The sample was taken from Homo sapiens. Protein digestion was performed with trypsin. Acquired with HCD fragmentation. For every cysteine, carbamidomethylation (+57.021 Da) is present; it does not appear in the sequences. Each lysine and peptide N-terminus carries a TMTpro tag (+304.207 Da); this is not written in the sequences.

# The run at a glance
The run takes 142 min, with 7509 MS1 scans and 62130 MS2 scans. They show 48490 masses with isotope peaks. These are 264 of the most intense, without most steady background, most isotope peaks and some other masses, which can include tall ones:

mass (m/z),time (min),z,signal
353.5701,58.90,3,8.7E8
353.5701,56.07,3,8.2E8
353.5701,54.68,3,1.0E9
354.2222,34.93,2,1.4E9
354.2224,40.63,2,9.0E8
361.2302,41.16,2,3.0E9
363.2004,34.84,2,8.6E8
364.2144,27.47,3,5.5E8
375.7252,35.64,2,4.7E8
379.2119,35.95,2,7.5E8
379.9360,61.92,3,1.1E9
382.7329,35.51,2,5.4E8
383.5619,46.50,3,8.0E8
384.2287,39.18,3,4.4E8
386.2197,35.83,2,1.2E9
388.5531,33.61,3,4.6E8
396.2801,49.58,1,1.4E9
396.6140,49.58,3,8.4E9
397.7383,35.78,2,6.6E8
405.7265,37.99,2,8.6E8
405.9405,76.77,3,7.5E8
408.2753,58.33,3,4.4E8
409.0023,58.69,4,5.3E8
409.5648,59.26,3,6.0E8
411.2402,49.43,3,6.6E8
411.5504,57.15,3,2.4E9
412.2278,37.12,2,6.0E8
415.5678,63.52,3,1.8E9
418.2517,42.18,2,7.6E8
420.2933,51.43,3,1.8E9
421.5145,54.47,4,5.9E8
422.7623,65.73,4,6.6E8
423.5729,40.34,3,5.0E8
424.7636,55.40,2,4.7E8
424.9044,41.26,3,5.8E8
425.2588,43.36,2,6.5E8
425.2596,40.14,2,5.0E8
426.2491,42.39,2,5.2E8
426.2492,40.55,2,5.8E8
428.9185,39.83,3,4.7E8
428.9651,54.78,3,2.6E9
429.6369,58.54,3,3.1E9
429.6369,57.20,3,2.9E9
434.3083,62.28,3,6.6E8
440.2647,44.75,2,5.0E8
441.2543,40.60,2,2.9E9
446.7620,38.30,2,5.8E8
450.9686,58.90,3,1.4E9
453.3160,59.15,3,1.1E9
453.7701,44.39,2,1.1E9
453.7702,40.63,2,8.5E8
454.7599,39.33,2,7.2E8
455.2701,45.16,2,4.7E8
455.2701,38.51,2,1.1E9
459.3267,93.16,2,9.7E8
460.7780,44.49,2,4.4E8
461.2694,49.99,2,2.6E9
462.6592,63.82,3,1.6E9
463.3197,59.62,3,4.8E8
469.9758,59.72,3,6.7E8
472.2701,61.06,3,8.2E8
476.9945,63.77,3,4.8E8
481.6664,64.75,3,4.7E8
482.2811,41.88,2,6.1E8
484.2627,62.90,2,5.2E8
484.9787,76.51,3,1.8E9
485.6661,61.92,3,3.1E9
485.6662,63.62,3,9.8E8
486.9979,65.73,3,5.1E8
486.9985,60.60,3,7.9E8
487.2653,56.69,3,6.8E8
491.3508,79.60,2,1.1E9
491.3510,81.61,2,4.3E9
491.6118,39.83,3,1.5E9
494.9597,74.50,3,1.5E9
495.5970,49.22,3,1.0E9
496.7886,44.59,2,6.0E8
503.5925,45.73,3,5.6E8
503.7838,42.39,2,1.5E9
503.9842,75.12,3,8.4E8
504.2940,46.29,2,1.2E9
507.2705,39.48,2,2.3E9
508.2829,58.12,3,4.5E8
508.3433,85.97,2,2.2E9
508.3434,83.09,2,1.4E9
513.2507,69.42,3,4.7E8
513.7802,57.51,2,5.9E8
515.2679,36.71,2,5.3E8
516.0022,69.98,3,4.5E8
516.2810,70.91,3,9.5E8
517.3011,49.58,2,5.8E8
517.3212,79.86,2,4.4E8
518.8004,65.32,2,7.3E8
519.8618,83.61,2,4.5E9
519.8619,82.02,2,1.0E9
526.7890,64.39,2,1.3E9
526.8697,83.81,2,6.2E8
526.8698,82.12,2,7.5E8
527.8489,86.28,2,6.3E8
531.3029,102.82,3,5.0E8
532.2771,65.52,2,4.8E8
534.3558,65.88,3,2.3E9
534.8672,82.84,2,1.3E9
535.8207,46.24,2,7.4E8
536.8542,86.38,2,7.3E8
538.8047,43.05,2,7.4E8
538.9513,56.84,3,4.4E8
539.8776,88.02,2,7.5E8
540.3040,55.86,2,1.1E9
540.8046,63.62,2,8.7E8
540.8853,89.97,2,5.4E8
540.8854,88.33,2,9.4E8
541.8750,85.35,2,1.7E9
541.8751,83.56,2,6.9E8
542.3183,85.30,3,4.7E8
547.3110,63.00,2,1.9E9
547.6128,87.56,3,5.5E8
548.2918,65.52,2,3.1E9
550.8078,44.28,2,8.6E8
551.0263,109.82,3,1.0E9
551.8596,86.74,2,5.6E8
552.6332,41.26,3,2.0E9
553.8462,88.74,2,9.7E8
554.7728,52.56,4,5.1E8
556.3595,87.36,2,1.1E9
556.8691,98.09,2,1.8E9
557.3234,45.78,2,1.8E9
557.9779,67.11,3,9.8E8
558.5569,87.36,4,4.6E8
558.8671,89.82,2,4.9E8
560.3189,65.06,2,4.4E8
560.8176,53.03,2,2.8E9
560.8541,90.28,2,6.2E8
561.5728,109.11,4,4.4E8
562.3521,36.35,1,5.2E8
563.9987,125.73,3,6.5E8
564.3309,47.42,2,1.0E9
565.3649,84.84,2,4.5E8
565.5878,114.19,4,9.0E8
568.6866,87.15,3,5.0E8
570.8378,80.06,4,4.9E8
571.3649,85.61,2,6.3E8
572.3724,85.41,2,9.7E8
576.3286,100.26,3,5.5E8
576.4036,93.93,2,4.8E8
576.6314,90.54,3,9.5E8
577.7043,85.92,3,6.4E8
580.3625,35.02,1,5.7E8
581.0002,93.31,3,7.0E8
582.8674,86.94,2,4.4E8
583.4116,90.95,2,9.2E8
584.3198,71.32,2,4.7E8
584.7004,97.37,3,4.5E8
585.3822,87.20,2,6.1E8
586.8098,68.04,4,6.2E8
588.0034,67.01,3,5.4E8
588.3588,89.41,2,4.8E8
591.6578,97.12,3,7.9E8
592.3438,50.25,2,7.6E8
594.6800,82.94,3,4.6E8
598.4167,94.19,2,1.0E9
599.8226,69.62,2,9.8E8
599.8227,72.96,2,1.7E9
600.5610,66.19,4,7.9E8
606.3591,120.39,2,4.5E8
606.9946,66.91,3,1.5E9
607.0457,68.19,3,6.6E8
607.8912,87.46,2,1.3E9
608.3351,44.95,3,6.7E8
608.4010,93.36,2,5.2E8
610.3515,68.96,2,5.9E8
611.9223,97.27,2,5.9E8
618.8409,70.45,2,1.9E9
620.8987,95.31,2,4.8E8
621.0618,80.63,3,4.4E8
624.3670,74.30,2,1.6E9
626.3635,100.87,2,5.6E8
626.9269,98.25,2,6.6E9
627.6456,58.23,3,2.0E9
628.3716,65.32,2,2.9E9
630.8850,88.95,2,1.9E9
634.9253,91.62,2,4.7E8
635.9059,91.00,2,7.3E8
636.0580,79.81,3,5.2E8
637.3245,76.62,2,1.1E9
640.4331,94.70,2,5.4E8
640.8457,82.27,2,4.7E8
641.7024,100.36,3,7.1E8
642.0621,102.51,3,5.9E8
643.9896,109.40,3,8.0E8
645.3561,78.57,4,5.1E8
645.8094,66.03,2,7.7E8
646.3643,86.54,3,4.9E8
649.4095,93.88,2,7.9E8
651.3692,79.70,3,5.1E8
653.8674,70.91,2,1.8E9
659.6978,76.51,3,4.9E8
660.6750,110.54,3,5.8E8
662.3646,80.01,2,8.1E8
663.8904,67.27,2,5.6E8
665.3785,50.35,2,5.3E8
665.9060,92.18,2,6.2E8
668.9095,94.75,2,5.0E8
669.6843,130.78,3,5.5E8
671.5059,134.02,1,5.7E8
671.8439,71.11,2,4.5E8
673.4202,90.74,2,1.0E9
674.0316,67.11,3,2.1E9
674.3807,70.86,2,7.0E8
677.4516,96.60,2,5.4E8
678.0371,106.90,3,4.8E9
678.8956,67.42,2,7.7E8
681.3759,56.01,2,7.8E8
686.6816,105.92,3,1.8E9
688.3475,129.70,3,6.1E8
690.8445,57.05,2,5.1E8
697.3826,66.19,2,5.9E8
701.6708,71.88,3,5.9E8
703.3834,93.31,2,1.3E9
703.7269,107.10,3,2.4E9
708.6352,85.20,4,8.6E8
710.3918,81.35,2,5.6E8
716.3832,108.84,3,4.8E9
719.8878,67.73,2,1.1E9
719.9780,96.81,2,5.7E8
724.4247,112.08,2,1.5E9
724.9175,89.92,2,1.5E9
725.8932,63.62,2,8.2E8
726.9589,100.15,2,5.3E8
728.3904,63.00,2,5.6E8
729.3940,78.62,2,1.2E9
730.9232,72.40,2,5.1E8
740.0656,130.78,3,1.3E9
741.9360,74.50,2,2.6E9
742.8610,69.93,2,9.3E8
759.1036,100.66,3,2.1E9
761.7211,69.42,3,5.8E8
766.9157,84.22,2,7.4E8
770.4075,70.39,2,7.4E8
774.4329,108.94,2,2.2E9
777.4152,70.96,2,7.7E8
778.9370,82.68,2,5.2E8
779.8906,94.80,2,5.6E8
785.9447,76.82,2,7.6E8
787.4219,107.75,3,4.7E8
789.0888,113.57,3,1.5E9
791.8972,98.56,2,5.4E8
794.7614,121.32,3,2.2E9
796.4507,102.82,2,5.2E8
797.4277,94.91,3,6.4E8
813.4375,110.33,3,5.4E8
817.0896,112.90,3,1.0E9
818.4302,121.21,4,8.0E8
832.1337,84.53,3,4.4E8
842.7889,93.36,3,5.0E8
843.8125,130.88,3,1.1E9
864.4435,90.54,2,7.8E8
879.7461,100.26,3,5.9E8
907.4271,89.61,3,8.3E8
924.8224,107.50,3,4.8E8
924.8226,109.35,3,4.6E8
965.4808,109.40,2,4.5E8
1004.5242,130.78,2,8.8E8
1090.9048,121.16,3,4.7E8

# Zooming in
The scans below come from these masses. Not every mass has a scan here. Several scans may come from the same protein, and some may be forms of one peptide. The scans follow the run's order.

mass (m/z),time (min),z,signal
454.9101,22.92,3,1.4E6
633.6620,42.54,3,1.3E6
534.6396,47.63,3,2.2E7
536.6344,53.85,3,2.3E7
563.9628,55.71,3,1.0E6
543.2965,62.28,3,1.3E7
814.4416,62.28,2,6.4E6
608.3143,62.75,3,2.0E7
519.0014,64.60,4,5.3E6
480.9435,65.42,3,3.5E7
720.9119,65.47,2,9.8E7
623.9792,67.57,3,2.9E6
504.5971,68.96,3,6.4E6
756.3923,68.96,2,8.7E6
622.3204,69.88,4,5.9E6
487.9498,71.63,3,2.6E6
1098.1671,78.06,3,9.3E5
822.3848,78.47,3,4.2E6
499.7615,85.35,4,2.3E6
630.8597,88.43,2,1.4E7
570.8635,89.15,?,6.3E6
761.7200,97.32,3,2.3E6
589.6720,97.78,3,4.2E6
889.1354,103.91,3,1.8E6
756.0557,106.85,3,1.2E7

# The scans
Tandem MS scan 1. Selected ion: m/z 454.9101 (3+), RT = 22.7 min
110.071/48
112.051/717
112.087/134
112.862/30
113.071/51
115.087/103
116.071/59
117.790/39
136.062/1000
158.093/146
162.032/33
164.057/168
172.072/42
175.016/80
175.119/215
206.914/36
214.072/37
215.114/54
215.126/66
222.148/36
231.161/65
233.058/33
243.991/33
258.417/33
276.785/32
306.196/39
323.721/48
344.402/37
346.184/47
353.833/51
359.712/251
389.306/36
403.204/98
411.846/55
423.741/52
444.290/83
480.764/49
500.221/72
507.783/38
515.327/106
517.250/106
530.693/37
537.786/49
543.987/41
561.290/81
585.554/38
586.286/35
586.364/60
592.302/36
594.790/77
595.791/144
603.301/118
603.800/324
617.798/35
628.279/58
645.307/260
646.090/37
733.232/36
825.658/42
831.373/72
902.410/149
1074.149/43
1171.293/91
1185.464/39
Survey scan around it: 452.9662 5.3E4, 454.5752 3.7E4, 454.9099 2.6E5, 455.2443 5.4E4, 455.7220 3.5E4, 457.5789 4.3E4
Peak assignments:
m/z 175.119: y1
m/z 346.184: y4
m/z 403.204: y5
m/z 517.250: y6
m/z 645.307: y7
m/z 831.373: y9
m/z 902.410: y10
m/z 231.161: b1++
m/z 359.712: b4++
m/z 423.741: b5++
m/z 480.764: b6++
m/z 537.786: b8++
m/z 158.093: y1-NH3
m/z 215.114: y2-NH3
m/z 500.221: y6-NH3
m/z 628.279: y7-NH3
m/z 515.327: b2-NH3
m/z 586.364: b3-NH3
m/z 172.072: GGG internal
m/z 112.087: imm(R-NH3)
Interpretation: RAADQNGGGGR
Estimated confidence: 0.99
Source protein: Derlin-1 (DERL1, Q9BUN8)

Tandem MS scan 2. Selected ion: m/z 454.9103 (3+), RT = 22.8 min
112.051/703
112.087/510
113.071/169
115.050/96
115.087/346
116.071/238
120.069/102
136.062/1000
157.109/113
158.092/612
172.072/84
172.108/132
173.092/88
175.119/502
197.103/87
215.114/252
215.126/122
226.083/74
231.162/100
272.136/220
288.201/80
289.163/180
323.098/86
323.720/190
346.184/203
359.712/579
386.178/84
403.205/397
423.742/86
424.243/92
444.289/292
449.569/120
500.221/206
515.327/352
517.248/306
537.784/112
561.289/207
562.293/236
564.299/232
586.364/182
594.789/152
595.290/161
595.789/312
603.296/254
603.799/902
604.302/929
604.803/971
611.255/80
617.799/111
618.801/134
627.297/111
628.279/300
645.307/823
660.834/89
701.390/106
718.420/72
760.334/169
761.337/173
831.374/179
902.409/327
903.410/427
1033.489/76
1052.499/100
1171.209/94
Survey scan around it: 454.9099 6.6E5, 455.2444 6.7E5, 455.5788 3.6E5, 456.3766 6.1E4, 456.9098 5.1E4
Same precursor as scan 1 and at about the same time. Recurring here: that scan's b8++, y1, y4, y5, y6, y7, y9 and y10.
Peak assignments:
m/z 175.119: y1
m/z 289.163: y3
m/z 346.184: y4
m/z 403.205: y5
m/z 517.248: y6
m/z 645.307: y7
m/z 760.334: y8
m/z 831.374: y9
m/z 902.409: y10
m/z 231.162: b1++
m/z 718.420: b4
m/z 359.712: b4++
m/z 423.742: b5++
m/z 537.784: b8++
m/z 157.109: y1-H2O
m/z 158.092: y1-NH3
m/z 215.114: y2-NH3
m/z 272.136: y3-NH3
m/z 386.178: y5-NH3
m/z 500.221: y6-NH3
m/z 628.279: y7-NH3
m/z 515.327: b2-NH3
m/z 586.364: b3-NH3
m/z 701.390: b4-NH3
m/z 172.072: GGG internal
m/z 112.087: imm(R-NH3)
m/z 424.243: b5++ isotope
Interpretation: RAADQNGGGGR
Estimated confidence: 0.99
Source protein: Derlin-1 (DERL1, Q9BUN8)

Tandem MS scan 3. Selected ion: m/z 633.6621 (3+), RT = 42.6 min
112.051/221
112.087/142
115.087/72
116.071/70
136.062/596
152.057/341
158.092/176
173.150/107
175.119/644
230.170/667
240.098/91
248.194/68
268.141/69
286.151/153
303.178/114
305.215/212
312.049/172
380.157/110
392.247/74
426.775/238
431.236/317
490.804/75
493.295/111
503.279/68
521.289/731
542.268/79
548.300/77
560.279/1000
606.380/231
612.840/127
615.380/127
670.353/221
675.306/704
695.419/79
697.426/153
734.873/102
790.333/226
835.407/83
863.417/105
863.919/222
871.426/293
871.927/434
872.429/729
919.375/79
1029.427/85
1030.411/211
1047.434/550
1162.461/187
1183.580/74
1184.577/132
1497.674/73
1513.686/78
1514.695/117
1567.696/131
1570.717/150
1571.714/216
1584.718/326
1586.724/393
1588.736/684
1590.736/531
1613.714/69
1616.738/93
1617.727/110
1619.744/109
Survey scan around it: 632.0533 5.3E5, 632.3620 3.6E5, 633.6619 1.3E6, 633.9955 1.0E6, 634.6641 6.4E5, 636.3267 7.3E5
Peak assignments:
m/z 175.119: y1
m/z 303.178: y2
m/z 431.236: y3
m/z 560.279: y4
m/z 675.306: y5
m/z 790.333: y6
m/z 919.375: y7
m/z 1047.434: y8
m/z 1162.461: y9
m/z 426.775: b2++
m/z 490.804: b3++
m/z 612.840: b5++
m/z 670.353: b6++
m/z 734.873: b7++
m/z 158.092: y1-NH3
m/z 286.151: y2-NH3
m/z 542.268: y4-H2O
m/z 1029.427: y8-H2O
m/z 1030.411: y8-NH3
m/z 112.087: imm(R-NH3)
m/z 305.215: intact tag
Interpretation: KDQEDDEQQR
Estimated confidence: 0.99
Source protein: Rab GTPase-binding effector protein 1 (RABEP1, Q15276)

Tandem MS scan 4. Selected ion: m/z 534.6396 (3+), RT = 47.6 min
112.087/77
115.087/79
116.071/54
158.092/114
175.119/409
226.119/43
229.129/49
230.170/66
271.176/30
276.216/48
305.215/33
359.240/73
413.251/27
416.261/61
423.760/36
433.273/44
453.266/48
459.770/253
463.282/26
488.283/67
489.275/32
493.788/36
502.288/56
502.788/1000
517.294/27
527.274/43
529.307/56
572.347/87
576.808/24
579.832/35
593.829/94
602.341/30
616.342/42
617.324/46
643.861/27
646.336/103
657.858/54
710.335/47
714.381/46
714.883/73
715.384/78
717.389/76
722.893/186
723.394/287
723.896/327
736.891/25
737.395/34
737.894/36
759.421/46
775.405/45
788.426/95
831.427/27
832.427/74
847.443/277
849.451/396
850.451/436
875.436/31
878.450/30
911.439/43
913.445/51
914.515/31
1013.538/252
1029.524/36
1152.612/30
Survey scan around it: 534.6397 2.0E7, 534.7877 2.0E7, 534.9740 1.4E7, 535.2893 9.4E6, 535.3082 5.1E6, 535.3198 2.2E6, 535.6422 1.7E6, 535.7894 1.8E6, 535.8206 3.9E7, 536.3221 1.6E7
Peak assignments:
m/z 175.119: y1
m/z 416.261: y3
m/z 616.342: y5
m/z 717.389: y6
m/z 788.426: y7
m/z 1013.538: y9
m/z 433.273: b1
m/z 493.788: b6++
m/z 529.307: b7++
m/z 593.829: b8++
m/z 657.858: b9++
m/z 158.092: y1-NH3
m/z 271.176: y2-NH3
m/z 1152.612: y10-NH3
m/z 576.808: y10-NH3++
m/z 572.347: b2-NH3
m/z 112.087: imm(R-NH3)
m/z 305.215: intact tag
Interpretation: QRPQATAEQIR
Estimated confidence: 0.99
Source protein: Isoform 2 of Ubiquitin-associated protein 2-like (UBAP2L, Q14157-1) (or a close relative)

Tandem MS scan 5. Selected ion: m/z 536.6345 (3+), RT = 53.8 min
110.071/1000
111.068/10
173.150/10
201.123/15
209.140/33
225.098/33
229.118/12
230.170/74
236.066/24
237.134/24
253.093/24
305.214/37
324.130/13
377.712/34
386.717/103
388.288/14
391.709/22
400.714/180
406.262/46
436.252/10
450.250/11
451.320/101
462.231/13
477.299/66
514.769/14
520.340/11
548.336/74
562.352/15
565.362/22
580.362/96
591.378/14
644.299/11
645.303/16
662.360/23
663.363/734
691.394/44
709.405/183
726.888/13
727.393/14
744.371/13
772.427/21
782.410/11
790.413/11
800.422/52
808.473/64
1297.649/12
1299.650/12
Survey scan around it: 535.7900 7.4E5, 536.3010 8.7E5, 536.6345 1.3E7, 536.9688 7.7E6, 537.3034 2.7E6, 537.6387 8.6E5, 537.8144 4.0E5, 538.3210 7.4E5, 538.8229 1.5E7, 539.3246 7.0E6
Peak assignments:
m/z 451.320: y1
m/z 580.362: y2
m/z 709.405: y3
m/z 808.473: y4
m/z 406.262: b1
m/z 477.299: b2
m/z 548.336: b3
m/z 663.363: b4
m/z 800.422: b5
m/z 400.714: b5++
m/z 450.250: b6++
m/z 514.769: b7++
m/z 562.352: y2-H2O
m/z 691.394: y3-H2O
m/z 782.410: b5-H2O
m/z 391.709: b5-H2O++
m/z 520.340: a3
m/z 772.427: a5
m/z 201.123: VE-CO internal
m/z 209.140: HV-CO internal
m/z 225.098: DH-CO internal
m/z 229.118: VE internal
m/z 237.134: HV internal
m/z 253.093: DH internal
m/z 324.130: ADH internal
m/z 110.071: imm(H)
m/z 305.214: intact tag
Interpretation: TAADHVEEK
Estimated confidence: 0.99
Source protein: Rab GTPase-binding effector protein 1 (RABEP1, Q15276)

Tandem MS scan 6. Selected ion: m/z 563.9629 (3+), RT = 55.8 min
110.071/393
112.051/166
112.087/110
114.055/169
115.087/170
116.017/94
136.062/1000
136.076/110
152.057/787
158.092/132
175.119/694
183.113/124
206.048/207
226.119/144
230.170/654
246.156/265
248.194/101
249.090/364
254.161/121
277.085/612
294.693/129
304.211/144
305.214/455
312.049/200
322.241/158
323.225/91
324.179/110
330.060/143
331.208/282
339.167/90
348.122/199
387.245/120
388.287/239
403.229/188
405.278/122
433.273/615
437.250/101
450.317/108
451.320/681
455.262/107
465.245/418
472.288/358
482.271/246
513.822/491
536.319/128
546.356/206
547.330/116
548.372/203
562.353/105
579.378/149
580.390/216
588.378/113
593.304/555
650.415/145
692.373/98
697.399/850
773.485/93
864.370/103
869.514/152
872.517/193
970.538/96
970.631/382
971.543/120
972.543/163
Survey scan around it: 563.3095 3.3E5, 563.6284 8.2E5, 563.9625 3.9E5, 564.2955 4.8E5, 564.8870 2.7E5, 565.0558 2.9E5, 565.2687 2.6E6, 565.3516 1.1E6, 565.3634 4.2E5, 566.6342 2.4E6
Peak assignments:
m/z 175.119: y1
m/z 472.288: y4
m/z 697.399: y6
m/z 465.245: b1
m/z 593.304: b2
m/z 692.373: b3
m/z 158.092: y1-NH3
m/z 455.262: y4-NH3
m/z 437.250: a1
m/z 112.087: imm(R-NH3)
m/z 305.214: intact tag
Interpretation: CQVQGDPQPTVR at M+1
Estimated confidence: 0.99
Source protein: Roundabout homolog 2 (ROBO2, Q9HCK4)

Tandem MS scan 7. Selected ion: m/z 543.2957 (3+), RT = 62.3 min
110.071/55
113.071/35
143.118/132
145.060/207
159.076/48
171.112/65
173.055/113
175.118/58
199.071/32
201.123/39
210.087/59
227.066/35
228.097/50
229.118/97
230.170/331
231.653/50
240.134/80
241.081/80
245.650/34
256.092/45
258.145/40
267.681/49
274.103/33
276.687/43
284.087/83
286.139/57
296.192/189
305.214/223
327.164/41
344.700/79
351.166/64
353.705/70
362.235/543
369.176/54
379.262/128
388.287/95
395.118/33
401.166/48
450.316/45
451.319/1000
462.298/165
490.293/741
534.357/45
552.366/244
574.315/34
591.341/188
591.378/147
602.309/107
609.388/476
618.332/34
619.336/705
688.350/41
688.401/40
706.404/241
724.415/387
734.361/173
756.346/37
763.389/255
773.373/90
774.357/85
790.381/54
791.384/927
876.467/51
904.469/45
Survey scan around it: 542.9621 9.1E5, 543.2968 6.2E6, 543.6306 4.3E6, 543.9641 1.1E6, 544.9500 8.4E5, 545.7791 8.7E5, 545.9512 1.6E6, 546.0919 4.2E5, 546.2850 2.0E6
Peak assignments:
m/z 451.319: y1
m/z 552.366: y2
m/z 276.687: y2++
m/z 609.388: y3
m/z 724.415: y4
m/z 362.235: b1
m/z 490.293: b2
m/z 619.336: b3
m/z 734.361: b4
m/z 791.384: b5
m/z 904.469: b6
m/z 534.357: y2-H2O
m/z 267.681: y2-H2O++
m/z 591.378: y3-H2O
m/z 296.192: y3-H2O++
m/z 706.404: y4-H2O
m/z 353.705: y4-H2O++
m/z 602.309: b3-NH3
m/z 773.373: b5-H2O
m/z 774.357: b5-NH3
m/z 462.298: a2
m/z 591.341: a3
m/z 763.389: a5
m/z 876.467: a6
m/z 143.118: GL-CO internal
m/z 145.060: N(+0.98)G-CO internal
m/z 159.076: GT internal
m/z 171.112: GL internal
m/z 173.055: N(+0.98)G internal
m/z 201.123: LD-CO internal
m/z 229.118: LD internal
m/z 256.092: DGT-H2O internal
m/z 274.103: DGT internal
m/z 286.139: N(+0.98)GL internal
m/z 401.166: N(+0.98)GLD internal
m/z 305.214: intact tag
Interpretation: GQEN(+0.98)GLDGTK
Estimated confidence: 0.99
Source protein: Isoform 2 of Ubiquitin-associated protein 2-like (UBAP2L, Q14157-1) (or a close relative)

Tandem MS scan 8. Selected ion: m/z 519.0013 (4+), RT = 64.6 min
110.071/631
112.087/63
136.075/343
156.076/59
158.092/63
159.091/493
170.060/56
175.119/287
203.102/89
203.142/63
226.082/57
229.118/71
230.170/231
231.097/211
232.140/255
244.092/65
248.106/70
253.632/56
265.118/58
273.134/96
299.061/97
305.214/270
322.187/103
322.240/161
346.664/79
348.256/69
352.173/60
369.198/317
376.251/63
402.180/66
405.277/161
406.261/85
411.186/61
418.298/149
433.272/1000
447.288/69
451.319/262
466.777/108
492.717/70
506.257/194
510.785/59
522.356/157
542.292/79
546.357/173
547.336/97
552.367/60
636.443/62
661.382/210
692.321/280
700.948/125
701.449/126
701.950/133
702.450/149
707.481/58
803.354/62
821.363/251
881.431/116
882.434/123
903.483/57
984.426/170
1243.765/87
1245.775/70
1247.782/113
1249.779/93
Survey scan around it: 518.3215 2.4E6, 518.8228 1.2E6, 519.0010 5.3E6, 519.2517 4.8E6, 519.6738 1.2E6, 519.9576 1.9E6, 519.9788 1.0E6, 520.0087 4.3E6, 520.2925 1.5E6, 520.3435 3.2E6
Peak assignments:
m/z 175.119: y1
m/z 232.140: y2
m/z 369.198: y3
m/z 506.257: y4
m/z 253.632: y4++
m/z 692.321: y6
m/z 346.664: y6++
m/z 821.363: y7
m/z 411.186: y7++
m/z 984.426: y8
m/z 492.717: y8++
m/z 433.272: b1
m/z 546.357: b2
m/z 661.382: b3
m/z 903.483: b5
m/z 158.092: y1-NH3
m/z 352.173: y3-NH3
m/z 803.354: y7-H2O
m/z 402.180: y7-H2O++
m/z 405.277: a1
m/z 229.118: ID internal
m/z 244.092: DQ internal
m/z 110.071: imm(H)
m/z 112.087: imm(R-NH3)
m/z 136.075: imm(Y)
m/z 159.091: imm(W)
m/z 305.214: intact tag
Interpretation: QIDQNWYEGEHHGR
Estimated confidence: 0.99
Source protein: Isoform 3 of Sorbin and SH3 domain-containing protein 1 (SORBS1, Q9BX66-3) (or a close relative)

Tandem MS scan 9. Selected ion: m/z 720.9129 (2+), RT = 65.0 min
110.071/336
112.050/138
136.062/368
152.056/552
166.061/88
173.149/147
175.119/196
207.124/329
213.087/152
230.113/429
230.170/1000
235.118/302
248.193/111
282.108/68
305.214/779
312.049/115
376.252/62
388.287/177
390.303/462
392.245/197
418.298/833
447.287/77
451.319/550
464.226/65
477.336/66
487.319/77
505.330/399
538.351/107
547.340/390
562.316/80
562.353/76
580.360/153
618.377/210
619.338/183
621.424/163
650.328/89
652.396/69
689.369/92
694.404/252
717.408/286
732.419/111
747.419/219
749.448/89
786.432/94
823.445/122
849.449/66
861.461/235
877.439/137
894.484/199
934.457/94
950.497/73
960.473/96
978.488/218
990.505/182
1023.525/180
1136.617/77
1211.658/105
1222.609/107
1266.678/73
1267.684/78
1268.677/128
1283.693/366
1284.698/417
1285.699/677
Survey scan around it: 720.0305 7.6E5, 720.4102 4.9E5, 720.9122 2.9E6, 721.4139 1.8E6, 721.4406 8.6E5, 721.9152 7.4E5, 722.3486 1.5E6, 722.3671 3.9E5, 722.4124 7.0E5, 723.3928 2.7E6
Peak assignments:
m/z 451.319: y1
m/z 580.360: y2
m/z 694.404: y3
m/z 823.445: y4
m/z 894.484: y5
m/z 1023.525: y6
m/z 418.298: b1
m/z 547.340: b2
m/z 618.377: b3
m/z 747.419: b4
m/z 861.461: b5
m/z 990.505: b6
m/z 562.353: y2-H2O
m/z 390.303: a1
m/z 305.214: intact tag
Interpretation: IEAENEK
Estimated confidence: 0.50
Could also be: LEAENEK (confidence 0.50)
Source protein: Fragile X messenger ribonucleoprotein 1 (FMR1, Q06787) (or a close relative)

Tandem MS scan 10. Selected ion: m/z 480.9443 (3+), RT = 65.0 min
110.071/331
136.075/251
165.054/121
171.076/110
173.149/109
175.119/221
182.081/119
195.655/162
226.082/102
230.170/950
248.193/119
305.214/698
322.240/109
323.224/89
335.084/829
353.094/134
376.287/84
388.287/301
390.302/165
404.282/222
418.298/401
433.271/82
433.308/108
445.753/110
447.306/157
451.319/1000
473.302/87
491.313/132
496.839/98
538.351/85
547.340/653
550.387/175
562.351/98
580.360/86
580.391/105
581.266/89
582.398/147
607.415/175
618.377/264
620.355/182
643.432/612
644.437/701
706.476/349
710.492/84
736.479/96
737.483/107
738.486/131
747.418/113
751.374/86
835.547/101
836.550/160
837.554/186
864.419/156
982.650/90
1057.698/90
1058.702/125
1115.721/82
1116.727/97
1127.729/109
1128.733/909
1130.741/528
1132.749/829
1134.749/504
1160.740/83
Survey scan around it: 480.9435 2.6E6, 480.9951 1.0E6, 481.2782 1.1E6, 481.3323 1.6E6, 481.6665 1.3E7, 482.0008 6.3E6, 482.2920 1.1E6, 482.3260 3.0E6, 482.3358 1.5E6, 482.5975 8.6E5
Peak assignments:
m/z 451.319: y1
m/z 580.360: y2
m/z 418.298: b1
m/z 547.340: b2
m/z 618.377: b3
m/z 747.418: b4
m/z 433.308: y1-H2O
m/z 562.351: y2-H2O
m/z 390.302: a1
m/z 305.214: intact tag
Interpretation: IEAENEK
Estimated confidence: 0.50
Could also be: LEAENEK (confidence 0.50)
Source protein: Fragile X messenger ribonucleoprotein 1 (FMR1, Q06787) (or a close relative)

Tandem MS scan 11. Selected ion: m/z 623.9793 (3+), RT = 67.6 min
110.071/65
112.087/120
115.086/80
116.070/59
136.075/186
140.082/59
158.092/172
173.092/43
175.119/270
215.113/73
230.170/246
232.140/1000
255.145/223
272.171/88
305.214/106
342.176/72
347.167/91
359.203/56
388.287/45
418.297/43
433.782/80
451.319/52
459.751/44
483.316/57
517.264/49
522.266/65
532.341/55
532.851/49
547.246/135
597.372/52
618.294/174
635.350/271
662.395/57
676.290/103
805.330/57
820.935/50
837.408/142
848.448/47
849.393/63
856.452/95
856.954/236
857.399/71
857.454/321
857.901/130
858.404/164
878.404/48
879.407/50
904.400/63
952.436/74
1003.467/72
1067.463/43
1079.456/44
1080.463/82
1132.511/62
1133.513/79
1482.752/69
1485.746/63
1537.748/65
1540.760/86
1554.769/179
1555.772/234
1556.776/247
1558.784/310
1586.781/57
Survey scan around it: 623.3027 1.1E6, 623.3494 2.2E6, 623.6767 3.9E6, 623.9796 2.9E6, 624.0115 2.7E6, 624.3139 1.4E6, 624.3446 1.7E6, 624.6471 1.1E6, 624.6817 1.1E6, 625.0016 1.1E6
Peak assignments:
m/z 175.119: y1
m/z 272.171: y2
m/z 359.203: y3
m/z 522.266: y4
m/z 635.350: y5
m/z 837.408: y7
m/z 952.436: y8
m/z 1067.463: y9
m/z 418.297: b1
m/z 532.341: b2
m/z 459.751: b5++
m/z 517.264: b6++
m/z 618.294: b8++
m/z 158.092: y1-NH3
m/z 255.145: y2-NH3
m/z 342.176: y3-NH3
m/z 112.087: imm(R-NH3)
m/z 136.075: imm(Y)
m/z 305.214: intact tag
Interpretation: LNRDDDSDLYSPR
Estimated confidence: 0.99
Source protein: Isoform 3 of Sorbin and SH3 domain-containing protein 1 (SORBS1, Q9BX66-3) (or a close relative)

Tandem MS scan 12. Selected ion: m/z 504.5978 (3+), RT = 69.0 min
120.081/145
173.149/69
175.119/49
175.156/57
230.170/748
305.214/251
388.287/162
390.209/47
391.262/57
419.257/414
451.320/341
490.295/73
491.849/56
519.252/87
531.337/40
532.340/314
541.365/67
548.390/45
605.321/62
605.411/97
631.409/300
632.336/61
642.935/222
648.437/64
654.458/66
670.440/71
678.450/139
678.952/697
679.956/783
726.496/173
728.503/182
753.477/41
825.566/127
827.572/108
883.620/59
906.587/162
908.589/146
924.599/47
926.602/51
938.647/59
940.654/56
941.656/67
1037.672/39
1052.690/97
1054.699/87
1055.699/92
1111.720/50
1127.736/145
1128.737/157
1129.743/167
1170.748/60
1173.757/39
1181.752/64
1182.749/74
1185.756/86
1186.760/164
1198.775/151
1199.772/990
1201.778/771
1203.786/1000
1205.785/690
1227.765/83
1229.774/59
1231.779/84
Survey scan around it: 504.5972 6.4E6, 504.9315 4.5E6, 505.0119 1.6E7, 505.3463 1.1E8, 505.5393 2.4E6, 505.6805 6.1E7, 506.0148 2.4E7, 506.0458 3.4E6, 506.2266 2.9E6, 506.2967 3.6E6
Peak assignments:
m/z 175.119: y1
m/z 390.209: y3
m/z 519.252: y4
m/z 632.336: y5
m/z 490.295: b2
m/z 605.321: b3
m/z 120.081: imm(F)
m/z 305.214: intact tag
Interpretation: ANDQFLESQR
Estimated confidence: 0.85
Could also be: other (confidence 0.15)
Source protein: Rab GTPase-binding effector protein 1 (RABEP1, Q15276)

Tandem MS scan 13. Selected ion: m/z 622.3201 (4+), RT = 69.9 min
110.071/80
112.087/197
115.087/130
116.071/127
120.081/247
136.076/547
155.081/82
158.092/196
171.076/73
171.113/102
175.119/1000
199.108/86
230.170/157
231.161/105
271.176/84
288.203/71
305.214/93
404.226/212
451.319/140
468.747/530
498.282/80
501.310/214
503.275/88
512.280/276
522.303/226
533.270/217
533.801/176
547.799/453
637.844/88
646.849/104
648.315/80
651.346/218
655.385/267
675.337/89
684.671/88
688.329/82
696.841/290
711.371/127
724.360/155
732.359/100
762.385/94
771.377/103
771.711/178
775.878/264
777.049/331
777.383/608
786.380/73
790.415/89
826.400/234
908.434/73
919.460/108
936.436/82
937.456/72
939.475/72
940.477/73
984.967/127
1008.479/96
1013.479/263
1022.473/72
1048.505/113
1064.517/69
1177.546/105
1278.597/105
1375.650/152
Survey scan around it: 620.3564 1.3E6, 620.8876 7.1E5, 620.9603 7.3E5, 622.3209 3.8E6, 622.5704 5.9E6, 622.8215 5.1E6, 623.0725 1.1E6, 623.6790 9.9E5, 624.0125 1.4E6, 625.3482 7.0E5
Peak assignments:
m/z 175.119: y1
m/z 288.203: y2
m/z 522.303: y4
m/z 651.346: y5
m/z 404.226: y6++
m/z 468.747: y7++
m/z 533.270: y8++
m/z 648.315: y10++
m/z 696.841: y11++
m/z 732.359: y12++
m/z 826.400: y14++
m/z 936.436: y16++
m/z 984.967: y17++
m/z 1013.479: y18++
m/z 231.161: b1++
m/z 512.280: b7++
m/z 547.799: b8++
m/z 646.849: b10++
m/z 711.371: b11++
m/z 684.671: b16+++
m/z 158.092: y1-NH3
m/z 271.176: y2-NH3
m/z 790.415: y6-NH3
m/z 919.460: y7-NH3
m/z 1048.505: y8-NH3
m/z 1177.546: y9-NH3
m/z 1278.597: y10-NH3
m/z 1375.650: y11-NH3
m/z 688.329: y11-NH3++
m/z 501.310: b2-NH3
m/z 655.385: b4-NH3
m/z 503.275: b7-H2O++
m/z 637.844: b10-H2O++
m/z 155.081: GP internal
m/z 171.113: PT-CO internal
m/z 199.108: PT internal
m/z 112.087: imm(R-NH3)
m/z 120.081: imm(F)
m/z 136.076: imm(Y)
m/z 305.214: intact tag
Interpretation: RGPGYTSAPTEEERESFLR
Estimated confidence: 0.99
Source protein: a variant or close relative of Fragile X messenger ribonucleoprotein 1 (FMR1, Q06787)

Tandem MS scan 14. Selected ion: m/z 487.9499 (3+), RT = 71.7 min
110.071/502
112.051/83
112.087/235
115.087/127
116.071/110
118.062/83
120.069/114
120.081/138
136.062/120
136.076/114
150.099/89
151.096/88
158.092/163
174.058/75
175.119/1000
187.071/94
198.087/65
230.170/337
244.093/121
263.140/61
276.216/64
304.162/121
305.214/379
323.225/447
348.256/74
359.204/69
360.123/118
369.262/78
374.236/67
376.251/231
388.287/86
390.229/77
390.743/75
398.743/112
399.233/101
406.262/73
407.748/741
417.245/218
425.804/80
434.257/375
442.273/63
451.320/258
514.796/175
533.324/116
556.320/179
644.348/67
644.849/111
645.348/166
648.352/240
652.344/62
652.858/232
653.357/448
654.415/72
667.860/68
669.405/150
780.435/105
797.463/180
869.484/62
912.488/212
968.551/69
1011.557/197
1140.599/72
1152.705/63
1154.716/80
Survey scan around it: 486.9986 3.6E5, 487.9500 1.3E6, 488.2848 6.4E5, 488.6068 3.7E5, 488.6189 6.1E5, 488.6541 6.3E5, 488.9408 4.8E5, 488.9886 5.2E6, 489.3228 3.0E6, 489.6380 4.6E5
Peak assignments:
m/z 175.119: y1
m/z 304.162: y2
m/z 417.245: y3
m/z 407.748: y6++
m/z 514.796: y8++
m/z 434.257: b1
m/z 533.324: b2
m/z 648.352: b3
m/z 158.092: y1-NH3
m/z 399.233: y3-H2O
m/z 556.320: y4-NH3
m/z 669.405: y5-NH3
m/z 797.463: y6-NH3
m/z 398.743: y6-H2O++
m/z 912.488: y7-NH3
m/z 1011.557: y8-NH3
m/z 406.262: a1
m/z 244.093: DQ internal
m/z 112.087: imm(R-NH3)
m/z 305.214: intact tag
Interpretation: EVDQLRLER
Estimated confidence: 0.99
Source protein: Fragile X messenger ribonucleoprotein 1 (FMR1, Q06787)

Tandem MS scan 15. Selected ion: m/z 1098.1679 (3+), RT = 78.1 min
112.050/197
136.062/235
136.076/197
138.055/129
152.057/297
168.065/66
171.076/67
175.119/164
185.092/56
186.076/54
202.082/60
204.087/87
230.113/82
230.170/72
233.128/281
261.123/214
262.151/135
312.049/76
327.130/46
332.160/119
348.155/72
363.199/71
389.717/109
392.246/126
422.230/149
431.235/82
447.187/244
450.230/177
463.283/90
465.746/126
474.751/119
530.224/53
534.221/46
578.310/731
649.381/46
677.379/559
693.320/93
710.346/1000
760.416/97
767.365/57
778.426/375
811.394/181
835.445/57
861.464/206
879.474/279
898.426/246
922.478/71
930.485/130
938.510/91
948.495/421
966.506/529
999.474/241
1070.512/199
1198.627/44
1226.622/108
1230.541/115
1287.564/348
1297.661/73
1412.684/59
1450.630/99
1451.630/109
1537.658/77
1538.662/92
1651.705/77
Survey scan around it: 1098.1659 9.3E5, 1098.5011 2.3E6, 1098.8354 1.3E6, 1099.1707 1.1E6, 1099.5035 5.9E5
Peak assignments:
m/z 175.119: y1
m/z 262.151: y2
m/z 363.199: y3
m/z 450.230: y4
m/z 710.346: y6
m/z 811.394: y7
m/z 898.426: y8
m/z 999.474: y9
m/z 1070.512: y10
m/z 1230.541: y11
m/z 1287.564: y12
m/z 1450.630: y13
m/z 1537.658: y14
m/z 1651.705: y15
m/z 392.246: b1
m/z 463.283: b2
m/z 578.310: b3
m/z 677.379: b4
m/z 778.426: b5
m/z 879.474: b6
m/z 966.506: b7
m/z 1226.622: b9
m/z 1297.661: b10
m/z 1412.684: b11
m/z 693.320: y6-NH3
m/z 760.416: b5-H2O
m/z 861.464: b6-H2O
m/z 948.495: b7-H2O
m/z 649.381: a4
m/z 938.510: a7
m/z 1198.627: a9
m/z 185.092: SP internal
m/z 202.082: NS internal
m/z 230.113: TQ internal
m/z 233.128: PY-CO internal
m/z 261.123: PY internal
m/z 332.160: PYA internal
m/z 348.155: SPY internal
m/z 447.187: PYAD internal
m/z 136.076: imm(Y)
m/z 1451.630: y13 isotope
m/z 1538.662: y14 isotope
Interpretation: SADVTTSPYADTQNSYGCATSTPYSTSR
Estimated confidence: 0.99
Source protein: Hamartin (TSC1, Q92574)

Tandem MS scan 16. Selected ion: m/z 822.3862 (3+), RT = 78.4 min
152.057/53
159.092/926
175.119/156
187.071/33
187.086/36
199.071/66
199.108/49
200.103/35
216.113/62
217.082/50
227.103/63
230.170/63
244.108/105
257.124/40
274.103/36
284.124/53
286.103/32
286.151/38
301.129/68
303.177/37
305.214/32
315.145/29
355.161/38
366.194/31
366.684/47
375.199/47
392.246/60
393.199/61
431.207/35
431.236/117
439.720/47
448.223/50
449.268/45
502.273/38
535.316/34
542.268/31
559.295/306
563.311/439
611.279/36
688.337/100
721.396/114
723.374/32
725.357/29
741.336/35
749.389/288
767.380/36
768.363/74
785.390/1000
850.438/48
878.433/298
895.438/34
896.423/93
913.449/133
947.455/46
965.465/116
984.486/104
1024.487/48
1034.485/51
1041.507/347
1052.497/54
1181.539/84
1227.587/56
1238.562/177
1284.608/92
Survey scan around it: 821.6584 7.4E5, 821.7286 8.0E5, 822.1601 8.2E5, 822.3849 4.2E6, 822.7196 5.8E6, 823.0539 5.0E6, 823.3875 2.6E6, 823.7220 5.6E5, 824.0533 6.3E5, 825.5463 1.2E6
Peak assignments:
m/z 175.119: y1
m/z 303.177: y2
m/z 431.236: y4
m/z 502.273: y5
m/z 559.295: y6
m/z 688.337: y7
m/z 785.390: y8
m/z 393.199: y8++
m/z 913.449: y9
m/z 984.486: y10
m/z 1041.507: y11
m/z 1227.587: y12
m/z 1284.608: y13
m/z 392.246: b1
m/z 449.268: b2
m/z 563.311: b3
m/z 749.389: b4
m/z 878.433: b5
m/z 965.465: b6
m/z 1052.497: b7
m/z 1181.539: b8
m/z 1238.562: b9
m/z 286.151: y2-NH3
m/z 542.268: y6-NH3
m/z 767.380: y8-H2O
m/z 768.363: y8-NH3
m/z 895.438: y9-H2O
m/z 896.423: y9-NH3
m/z 448.223: y9-H2O++
m/z 1024.487: y11-NH3
m/z 947.455: b6-H2O
m/z 1034.485: b7-H2O
m/z 535.316: a3
m/z 721.396: a4
m/z 850.438: a5
m/z 187.071: EG internal
m/z 199.071: ES-H2O internal
m/z 199.108: PE-CO internal
m/z 200.103: AQ internal
m/z 216.113: GW-CO internal
m/z 217.082: ES internal
m/z 227.103: PE internal
m/z 244.108: GW internal
m/z 257.124: GAQ internal
m/z 274.103: SEG internal
m/z 284.124: PEG internal
m/z 301.129: NW internal
m/z 315.145: WGA internal
m/z 355.161: QPE internal
m/z 159.092: imm(W)
m/z 305.214: intact tag
Interpretation: SGNWESSEGWGAQPEGAGAQR
Estimated confidence: 0.99
Source protein: Sorting nexin-9 (SNX9, Q9Y5X1)

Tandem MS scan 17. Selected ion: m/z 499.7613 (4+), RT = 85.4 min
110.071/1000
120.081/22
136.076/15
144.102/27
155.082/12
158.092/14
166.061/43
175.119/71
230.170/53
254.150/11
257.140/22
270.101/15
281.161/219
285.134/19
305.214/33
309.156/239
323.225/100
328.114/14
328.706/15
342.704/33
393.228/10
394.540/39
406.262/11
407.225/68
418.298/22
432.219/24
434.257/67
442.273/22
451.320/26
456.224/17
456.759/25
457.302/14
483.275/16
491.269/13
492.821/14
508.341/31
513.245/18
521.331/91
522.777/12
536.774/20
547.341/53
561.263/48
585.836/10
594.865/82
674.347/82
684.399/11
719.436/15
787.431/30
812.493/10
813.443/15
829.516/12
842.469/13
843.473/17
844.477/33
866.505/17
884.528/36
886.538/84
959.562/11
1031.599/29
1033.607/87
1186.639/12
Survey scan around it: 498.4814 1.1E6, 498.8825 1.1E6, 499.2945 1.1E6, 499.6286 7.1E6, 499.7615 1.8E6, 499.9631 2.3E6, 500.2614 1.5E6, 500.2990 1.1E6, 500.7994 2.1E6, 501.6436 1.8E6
Peak assignments:
m/z 175.119: y1
m/z 432.219: y3
m/z 561.263: y4
m/z 674.347: y5
m/z 787.431: y6
m/z 434.257: b1
m/z 547.341: b2
m/z 684.399: b3
m/z 342.704: b3++
m/z 813.443: b4
m/z 407.225: b4++
m/z 456.759: b5++
m/z 536.774: b6++
m/z 158.092: y1-NH3
m/z 406.262: a1
m/z 110.071: imm(H)
m/z 305.214: intact tag
Interpretation: ELHEVCHLLEQER
Estimated confidence: 0.99
Source protein: Rab GTPase-binding effector protein 1 (RABEP1, Q15276)

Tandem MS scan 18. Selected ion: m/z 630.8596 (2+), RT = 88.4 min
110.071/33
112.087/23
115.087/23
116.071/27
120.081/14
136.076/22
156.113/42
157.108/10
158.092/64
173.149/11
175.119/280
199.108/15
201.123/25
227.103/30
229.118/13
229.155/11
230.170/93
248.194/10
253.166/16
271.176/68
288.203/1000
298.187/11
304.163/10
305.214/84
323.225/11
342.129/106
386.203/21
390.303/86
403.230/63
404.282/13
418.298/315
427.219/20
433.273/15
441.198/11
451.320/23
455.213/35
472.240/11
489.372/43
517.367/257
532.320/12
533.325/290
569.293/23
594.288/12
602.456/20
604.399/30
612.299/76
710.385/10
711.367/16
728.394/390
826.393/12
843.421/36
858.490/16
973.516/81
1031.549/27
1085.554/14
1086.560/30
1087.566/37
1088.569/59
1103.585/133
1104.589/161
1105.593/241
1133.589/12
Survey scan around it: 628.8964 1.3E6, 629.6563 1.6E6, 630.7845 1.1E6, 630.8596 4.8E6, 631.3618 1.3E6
Peak assignments:
m/z 175.119: y1
m/z 288.203: y2
m/z 403.230: y3
m/z 728.394: y6
m/z 843.421: y7
m/z 418.298: b1
m/z 533.325: b2
m/z 858.490: b5
m/z 973.516: b6
m/z 157.108: y1-H2O
m/z 158.092: y1-NH3
m/z 271.176: y2-NH3
m/z 386.203: y3-NH3
m/z 612.299: y5-NH3
m/z 710.385: y6-H2O
m/z 711.367: y6-NH3
m/z 826.393: y7-NH3
m/z 390.303: a1
m/z 604.399: a3
m/z 199.108: PE-CO internal
m/z 201.123: DL-CO internal
m/z 227.103: PE internal
m/z 229.118: DL internal
m/z 342.129: PED internal
m/z 441.198: DVPE internal
m/z 455.213: PEDL internal
m/z 112.087: imm(R-NH3)
m/z 305.214: intact tag
Interpretation: LDVPEDLR
Estimated confidence: 0.95
Source protein: Fragile X messenger ribonucleoprotein 1 (FMR1, Q06787)

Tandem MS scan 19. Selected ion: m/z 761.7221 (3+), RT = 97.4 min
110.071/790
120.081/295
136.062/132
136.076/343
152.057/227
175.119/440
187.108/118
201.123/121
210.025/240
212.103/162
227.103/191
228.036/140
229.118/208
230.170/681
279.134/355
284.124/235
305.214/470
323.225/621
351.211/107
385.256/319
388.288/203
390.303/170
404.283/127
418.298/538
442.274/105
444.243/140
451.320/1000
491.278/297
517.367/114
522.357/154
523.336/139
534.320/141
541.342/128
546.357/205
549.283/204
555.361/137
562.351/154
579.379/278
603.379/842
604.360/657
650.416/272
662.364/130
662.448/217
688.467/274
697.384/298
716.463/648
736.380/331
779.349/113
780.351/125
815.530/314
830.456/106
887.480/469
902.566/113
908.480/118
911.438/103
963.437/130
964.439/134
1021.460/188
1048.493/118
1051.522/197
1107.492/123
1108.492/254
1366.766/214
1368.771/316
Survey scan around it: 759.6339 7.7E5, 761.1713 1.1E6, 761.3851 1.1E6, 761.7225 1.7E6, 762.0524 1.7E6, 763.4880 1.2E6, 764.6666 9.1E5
Peak assignments:
m/z 175.119: y1
m/z 385.256: y3
m/z 555.361: y5
m/z 736.380: b4
m/z 1051.522: b7
m/z 305.214: intact tag
Interpretation: STQDLSDVSM(+15.99)DEVGIPLR at M+1
Estimated confidence: 0.50
Could also be: TAGYPNVNIHNFTTSWR at M+1 (confidence 0.15); other (confidence 0.35)
Source protein: Isoform 3 of Sorbin and SH3 domain-containing protein 1 (SORBS1, Q9BX66-3) (or a close relative), if the peptide is right

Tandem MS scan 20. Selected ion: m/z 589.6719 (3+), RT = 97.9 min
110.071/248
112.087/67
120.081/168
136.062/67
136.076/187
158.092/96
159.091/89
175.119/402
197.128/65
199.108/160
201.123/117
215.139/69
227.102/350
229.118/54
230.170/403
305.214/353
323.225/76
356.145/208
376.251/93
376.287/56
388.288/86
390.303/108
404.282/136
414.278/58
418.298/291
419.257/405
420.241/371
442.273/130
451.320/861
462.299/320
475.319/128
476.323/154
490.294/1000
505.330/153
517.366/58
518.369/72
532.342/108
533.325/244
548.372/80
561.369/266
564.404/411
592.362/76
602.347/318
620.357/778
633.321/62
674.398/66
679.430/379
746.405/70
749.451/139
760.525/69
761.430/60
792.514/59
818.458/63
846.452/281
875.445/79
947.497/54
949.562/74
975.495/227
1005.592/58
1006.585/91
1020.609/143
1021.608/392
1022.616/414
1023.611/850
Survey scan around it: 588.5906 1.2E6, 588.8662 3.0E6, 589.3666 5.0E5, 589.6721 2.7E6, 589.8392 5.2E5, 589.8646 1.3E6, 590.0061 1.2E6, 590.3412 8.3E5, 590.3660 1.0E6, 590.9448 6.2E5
Peak assignments:
m/z 451.320: y1
m/z 564.404: y2
m/z 679.430: y3
m/z 792.514: y4
m/z 420.241: b1
m/z 533.325: b2
m/z 620.357: b3
m/z 846.452: b5
m/z 975.495: b6
m/z 602.347: b3-H2O
m/z 505.330: a2
m/z 592.362: a3
m/z 818.458: a5
m/z 947.497: a6
m/z 356.145: PEE internal
m/z 305.214: intact tag
Interpretation: DISPEEIDLK
Estimated confidence: 0.99
Source protein: Isoform 3 of Sorbin and SH3 domain-containing protein 1 (SORBS1, Q9BX66-3) (or a close relative)

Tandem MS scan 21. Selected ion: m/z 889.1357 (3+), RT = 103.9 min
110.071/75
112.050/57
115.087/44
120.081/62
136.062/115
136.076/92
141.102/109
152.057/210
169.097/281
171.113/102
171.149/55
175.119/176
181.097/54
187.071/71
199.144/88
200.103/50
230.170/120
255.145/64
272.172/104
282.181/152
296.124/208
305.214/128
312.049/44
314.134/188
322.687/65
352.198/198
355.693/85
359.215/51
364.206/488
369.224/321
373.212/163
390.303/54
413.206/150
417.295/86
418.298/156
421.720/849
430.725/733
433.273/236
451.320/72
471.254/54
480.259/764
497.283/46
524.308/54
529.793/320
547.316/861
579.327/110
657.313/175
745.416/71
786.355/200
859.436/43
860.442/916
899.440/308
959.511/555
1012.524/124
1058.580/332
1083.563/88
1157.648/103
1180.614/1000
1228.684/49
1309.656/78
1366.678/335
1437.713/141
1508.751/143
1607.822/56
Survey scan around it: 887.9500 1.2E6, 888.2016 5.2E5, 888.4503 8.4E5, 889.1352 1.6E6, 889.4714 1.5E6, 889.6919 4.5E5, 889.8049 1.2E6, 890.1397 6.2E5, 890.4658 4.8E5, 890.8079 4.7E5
Peak assignments:
m/z 175.119: y1
m/z 272.172: y2
m/z 369.224: y3
m/z 497.283: y4
m/z 657.313: y5
m/z 786.355: y6
m/z 899.440: y7
m/z 1012.524: y8
m/z 1083.563: y9
m/z 1180.614: y10
m/z 1309.656: y11
m/z 1366.678: y12
m/z 1437.713: y13
m/z 1508.751: y14
m/z 1607.822: y15
m/z 433.273: b1
m/z 547.316: b2
m/z 745.416: b4
m/z 860.442: b5
m/z 959.511: b6
m/z 1058.580: b7
m/z 1157.648: b8
m/z 1228.684: b9
m/z 255.145: y2-NH3
m/z 352.198: y3-NH3
m/z 480.259: y4-NH3
m/z 141.102: PA-CO internal
m/z 169.097: PA internal
m/z 171.113: VA internal
m/z 171.149: VV-CO internal
m/z 187.071: GE internal
m/z 199.144: VV internal
m/z 200.103: AAG internal
m/z 282.181: PAI internal
m/z 296.124: PTD-H2O internal
m/z 314.134: PTD internal
m/z 413.206: PTDV internal
m/z 524.308: PAILE internal
m/z 305.214: intact tag
Interpretation: QNPTDVVVAAGEPAILECQPPR
Estimated confidence: 0.99
Source protein: Roundabout homolog 2 (ROBO2, Q9HCK4)

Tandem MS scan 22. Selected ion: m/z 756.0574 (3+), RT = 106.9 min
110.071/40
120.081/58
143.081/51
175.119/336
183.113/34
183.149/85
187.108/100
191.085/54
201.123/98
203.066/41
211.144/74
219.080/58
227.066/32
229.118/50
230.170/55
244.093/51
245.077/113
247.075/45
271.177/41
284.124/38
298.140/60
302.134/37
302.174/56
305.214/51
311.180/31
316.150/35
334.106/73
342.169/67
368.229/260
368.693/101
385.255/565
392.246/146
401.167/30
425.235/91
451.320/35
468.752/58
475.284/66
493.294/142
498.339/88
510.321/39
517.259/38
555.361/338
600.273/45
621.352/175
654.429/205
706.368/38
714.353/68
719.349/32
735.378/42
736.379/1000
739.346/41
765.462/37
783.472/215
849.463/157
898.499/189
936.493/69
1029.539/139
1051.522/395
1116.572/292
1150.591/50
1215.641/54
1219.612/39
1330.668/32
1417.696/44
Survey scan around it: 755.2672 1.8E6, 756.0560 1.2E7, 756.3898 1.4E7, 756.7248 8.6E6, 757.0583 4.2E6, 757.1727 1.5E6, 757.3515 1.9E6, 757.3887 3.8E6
Peak assignments:
m/z 175.119: y1
m/z 385.255: y3
m/z 498.339: y4
m/z 555.361: y5
m/z 654.429: y6
m/z 783.472: y7
m/z 898.499: y8
m/z 1029.539: y9
m/z 1116.572: y10
m/z 1215.641: y11
m/z 1330.668: y12
m/z 1417.696: y13
m/z 392.246: b1
m/z 493.294: b2
m/z 621.352: b3
m/z 736.379: b4
m/z 849.463: b5
m/z 936.493: b6
m/z 1051.522: b7
m/z 1150.591: b8
m/z 271.177: y2-NH3
m/z 368.229: y3-NH3
m/z 765.462: y7-H2O
m/z 475.284: b2-H2O
m/z 719.349: b4-NH3
m/z 1219.612: b9-H2O
m/z 183.113: LS-H2O internal
m/z 183.149: IP-CO internal
m/z 187.108: VS internal
m/z 191.085: SM-CO internal
m/z 201.123: LS internal
m/z 203.066: SD internal
m/z 211.144: IP internal
m/z 219.080: SM internal
m/z 227.066: DE-H2O internal
m/z 229.118: DL internal
m/z 244.093: QD internal
m/z 245.077: DE internal
m/z 247.075: MD internal
m/z 284.124: SDV-H2O internal
m/z 298.140: DLS-H2O internal
m/z 302.134: SDV internal
m/z 316.150: DLS internal
m/z 334.106: SMD internal
m/z 401.167: DEVG internal
m/z 305.214: intact tag
Interpretation: STQDLSDVSMDEVGIPLR
Estimated confidence: 0.99
Source protein: Isoform 3 of Sorbin and SH3 domain-containing protein 1 (SORBS1, Q9BX66-3) (or a close relative)

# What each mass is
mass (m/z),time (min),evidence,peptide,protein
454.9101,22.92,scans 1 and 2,RAADQNGGGGR,DERL1
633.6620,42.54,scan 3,KDQEDDEQQR,RABEP1
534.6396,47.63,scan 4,QRPQATAEQIR,UBAP2L (or a close relative)
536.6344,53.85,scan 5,TAADHVEEK,RABEP1
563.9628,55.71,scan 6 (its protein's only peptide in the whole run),CQVQGDPQPTVR at M+1,ROBO2 (rests on one peptide)
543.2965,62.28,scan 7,GQEN(+0.98)GLDGTK,UBAP2L (or a close relative)
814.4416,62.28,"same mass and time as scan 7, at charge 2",GQEN(+0.98)GLDGTK,UBAP2L (or a close relative)
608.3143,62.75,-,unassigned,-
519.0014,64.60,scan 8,QIDQNWYEGEHHGR,SORBS1 (or a close relative)
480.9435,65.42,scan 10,IEAENEK (I or L uncertain),FMR1 (or a close relative)
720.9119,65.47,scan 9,IEAENEK (I or L uncertain),FMR1 (or a close relative)
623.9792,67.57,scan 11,LNRDDDSDLYSPR,SORBS1 (or a close relative)
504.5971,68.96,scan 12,ANDQFLESQR,RABEP1
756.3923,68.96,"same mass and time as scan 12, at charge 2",ANDQFLESQR,RABEP1
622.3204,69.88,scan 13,RGPGYTSAPTEEERESFLR,a variant or close relative of FMR1
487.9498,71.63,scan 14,EVDQLRLER,FMR1
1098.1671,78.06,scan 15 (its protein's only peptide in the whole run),SADVTTSPYADTQNSYGCATSTPYSTSR,TSC1 (rests on one peptide)
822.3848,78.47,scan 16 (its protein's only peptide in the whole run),SGNWESSEGWGAQPEGAGAQR,SNX9 (rests on one peptide)
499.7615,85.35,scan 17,ELHEVCHLLEQER,RABEP1
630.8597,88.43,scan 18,LDVPEDLR,FMR1
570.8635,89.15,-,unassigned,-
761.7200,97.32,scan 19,STQDLSDVSM(+15.99)DEVGIPLR at M+1 (uncertain),"SORBS1 (or a close relative), if the peptide is right"
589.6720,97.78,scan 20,DISPEEIDLK,SORBS1 (or a close relative)
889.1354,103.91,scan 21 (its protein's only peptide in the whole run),QNPTDVVVAAGEPAILECQPPR,ROBO2 (rests on one peptide)
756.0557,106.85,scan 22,STQDLSDVSMDEVGIPLR,SORBS1 (or a close relative)

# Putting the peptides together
- Scans 3, 5, 12 and 17: 4 peptides of Rab GTPase-binding effector protein 1 (RABEP1, Q15276). These scans cover residues 258-270, 283-292, 319-328 and 693-701 of its 862 residues.
- Scans 4 and 7: 2 peptides of Isoform 2 of Ubiquitin-associated protein 2-like (UBAP2L, Q14157-1). These scans cover residues 27-37 and 152-161 of its 983 residues. Each could also come from a close relative.
- Scans 6 and 21: 2 peptides of Roundabout homolog 2 (ROBO2, Q9HCK4). These scans cover residues 137-158 and 246-257 of its 1378 residues.
- Scans 8, 11, 20 and 22: 4 peptides of Isoform 3 of Sorbin and SH3 domain-containing protein 1 (SORBS1, Q9BX66-3). These scans cover residues 300-317, 336-348, 439-448 and 676-689 of its 905 residues. Each could also come from a close relative. Scan 19 may belong here too.
- Scans 9, 10, 13, 14 and 18: 4 peptides of Fragile X messenger ribonucleoprotein 1 (FMR1, Q06787) or of its close relatives.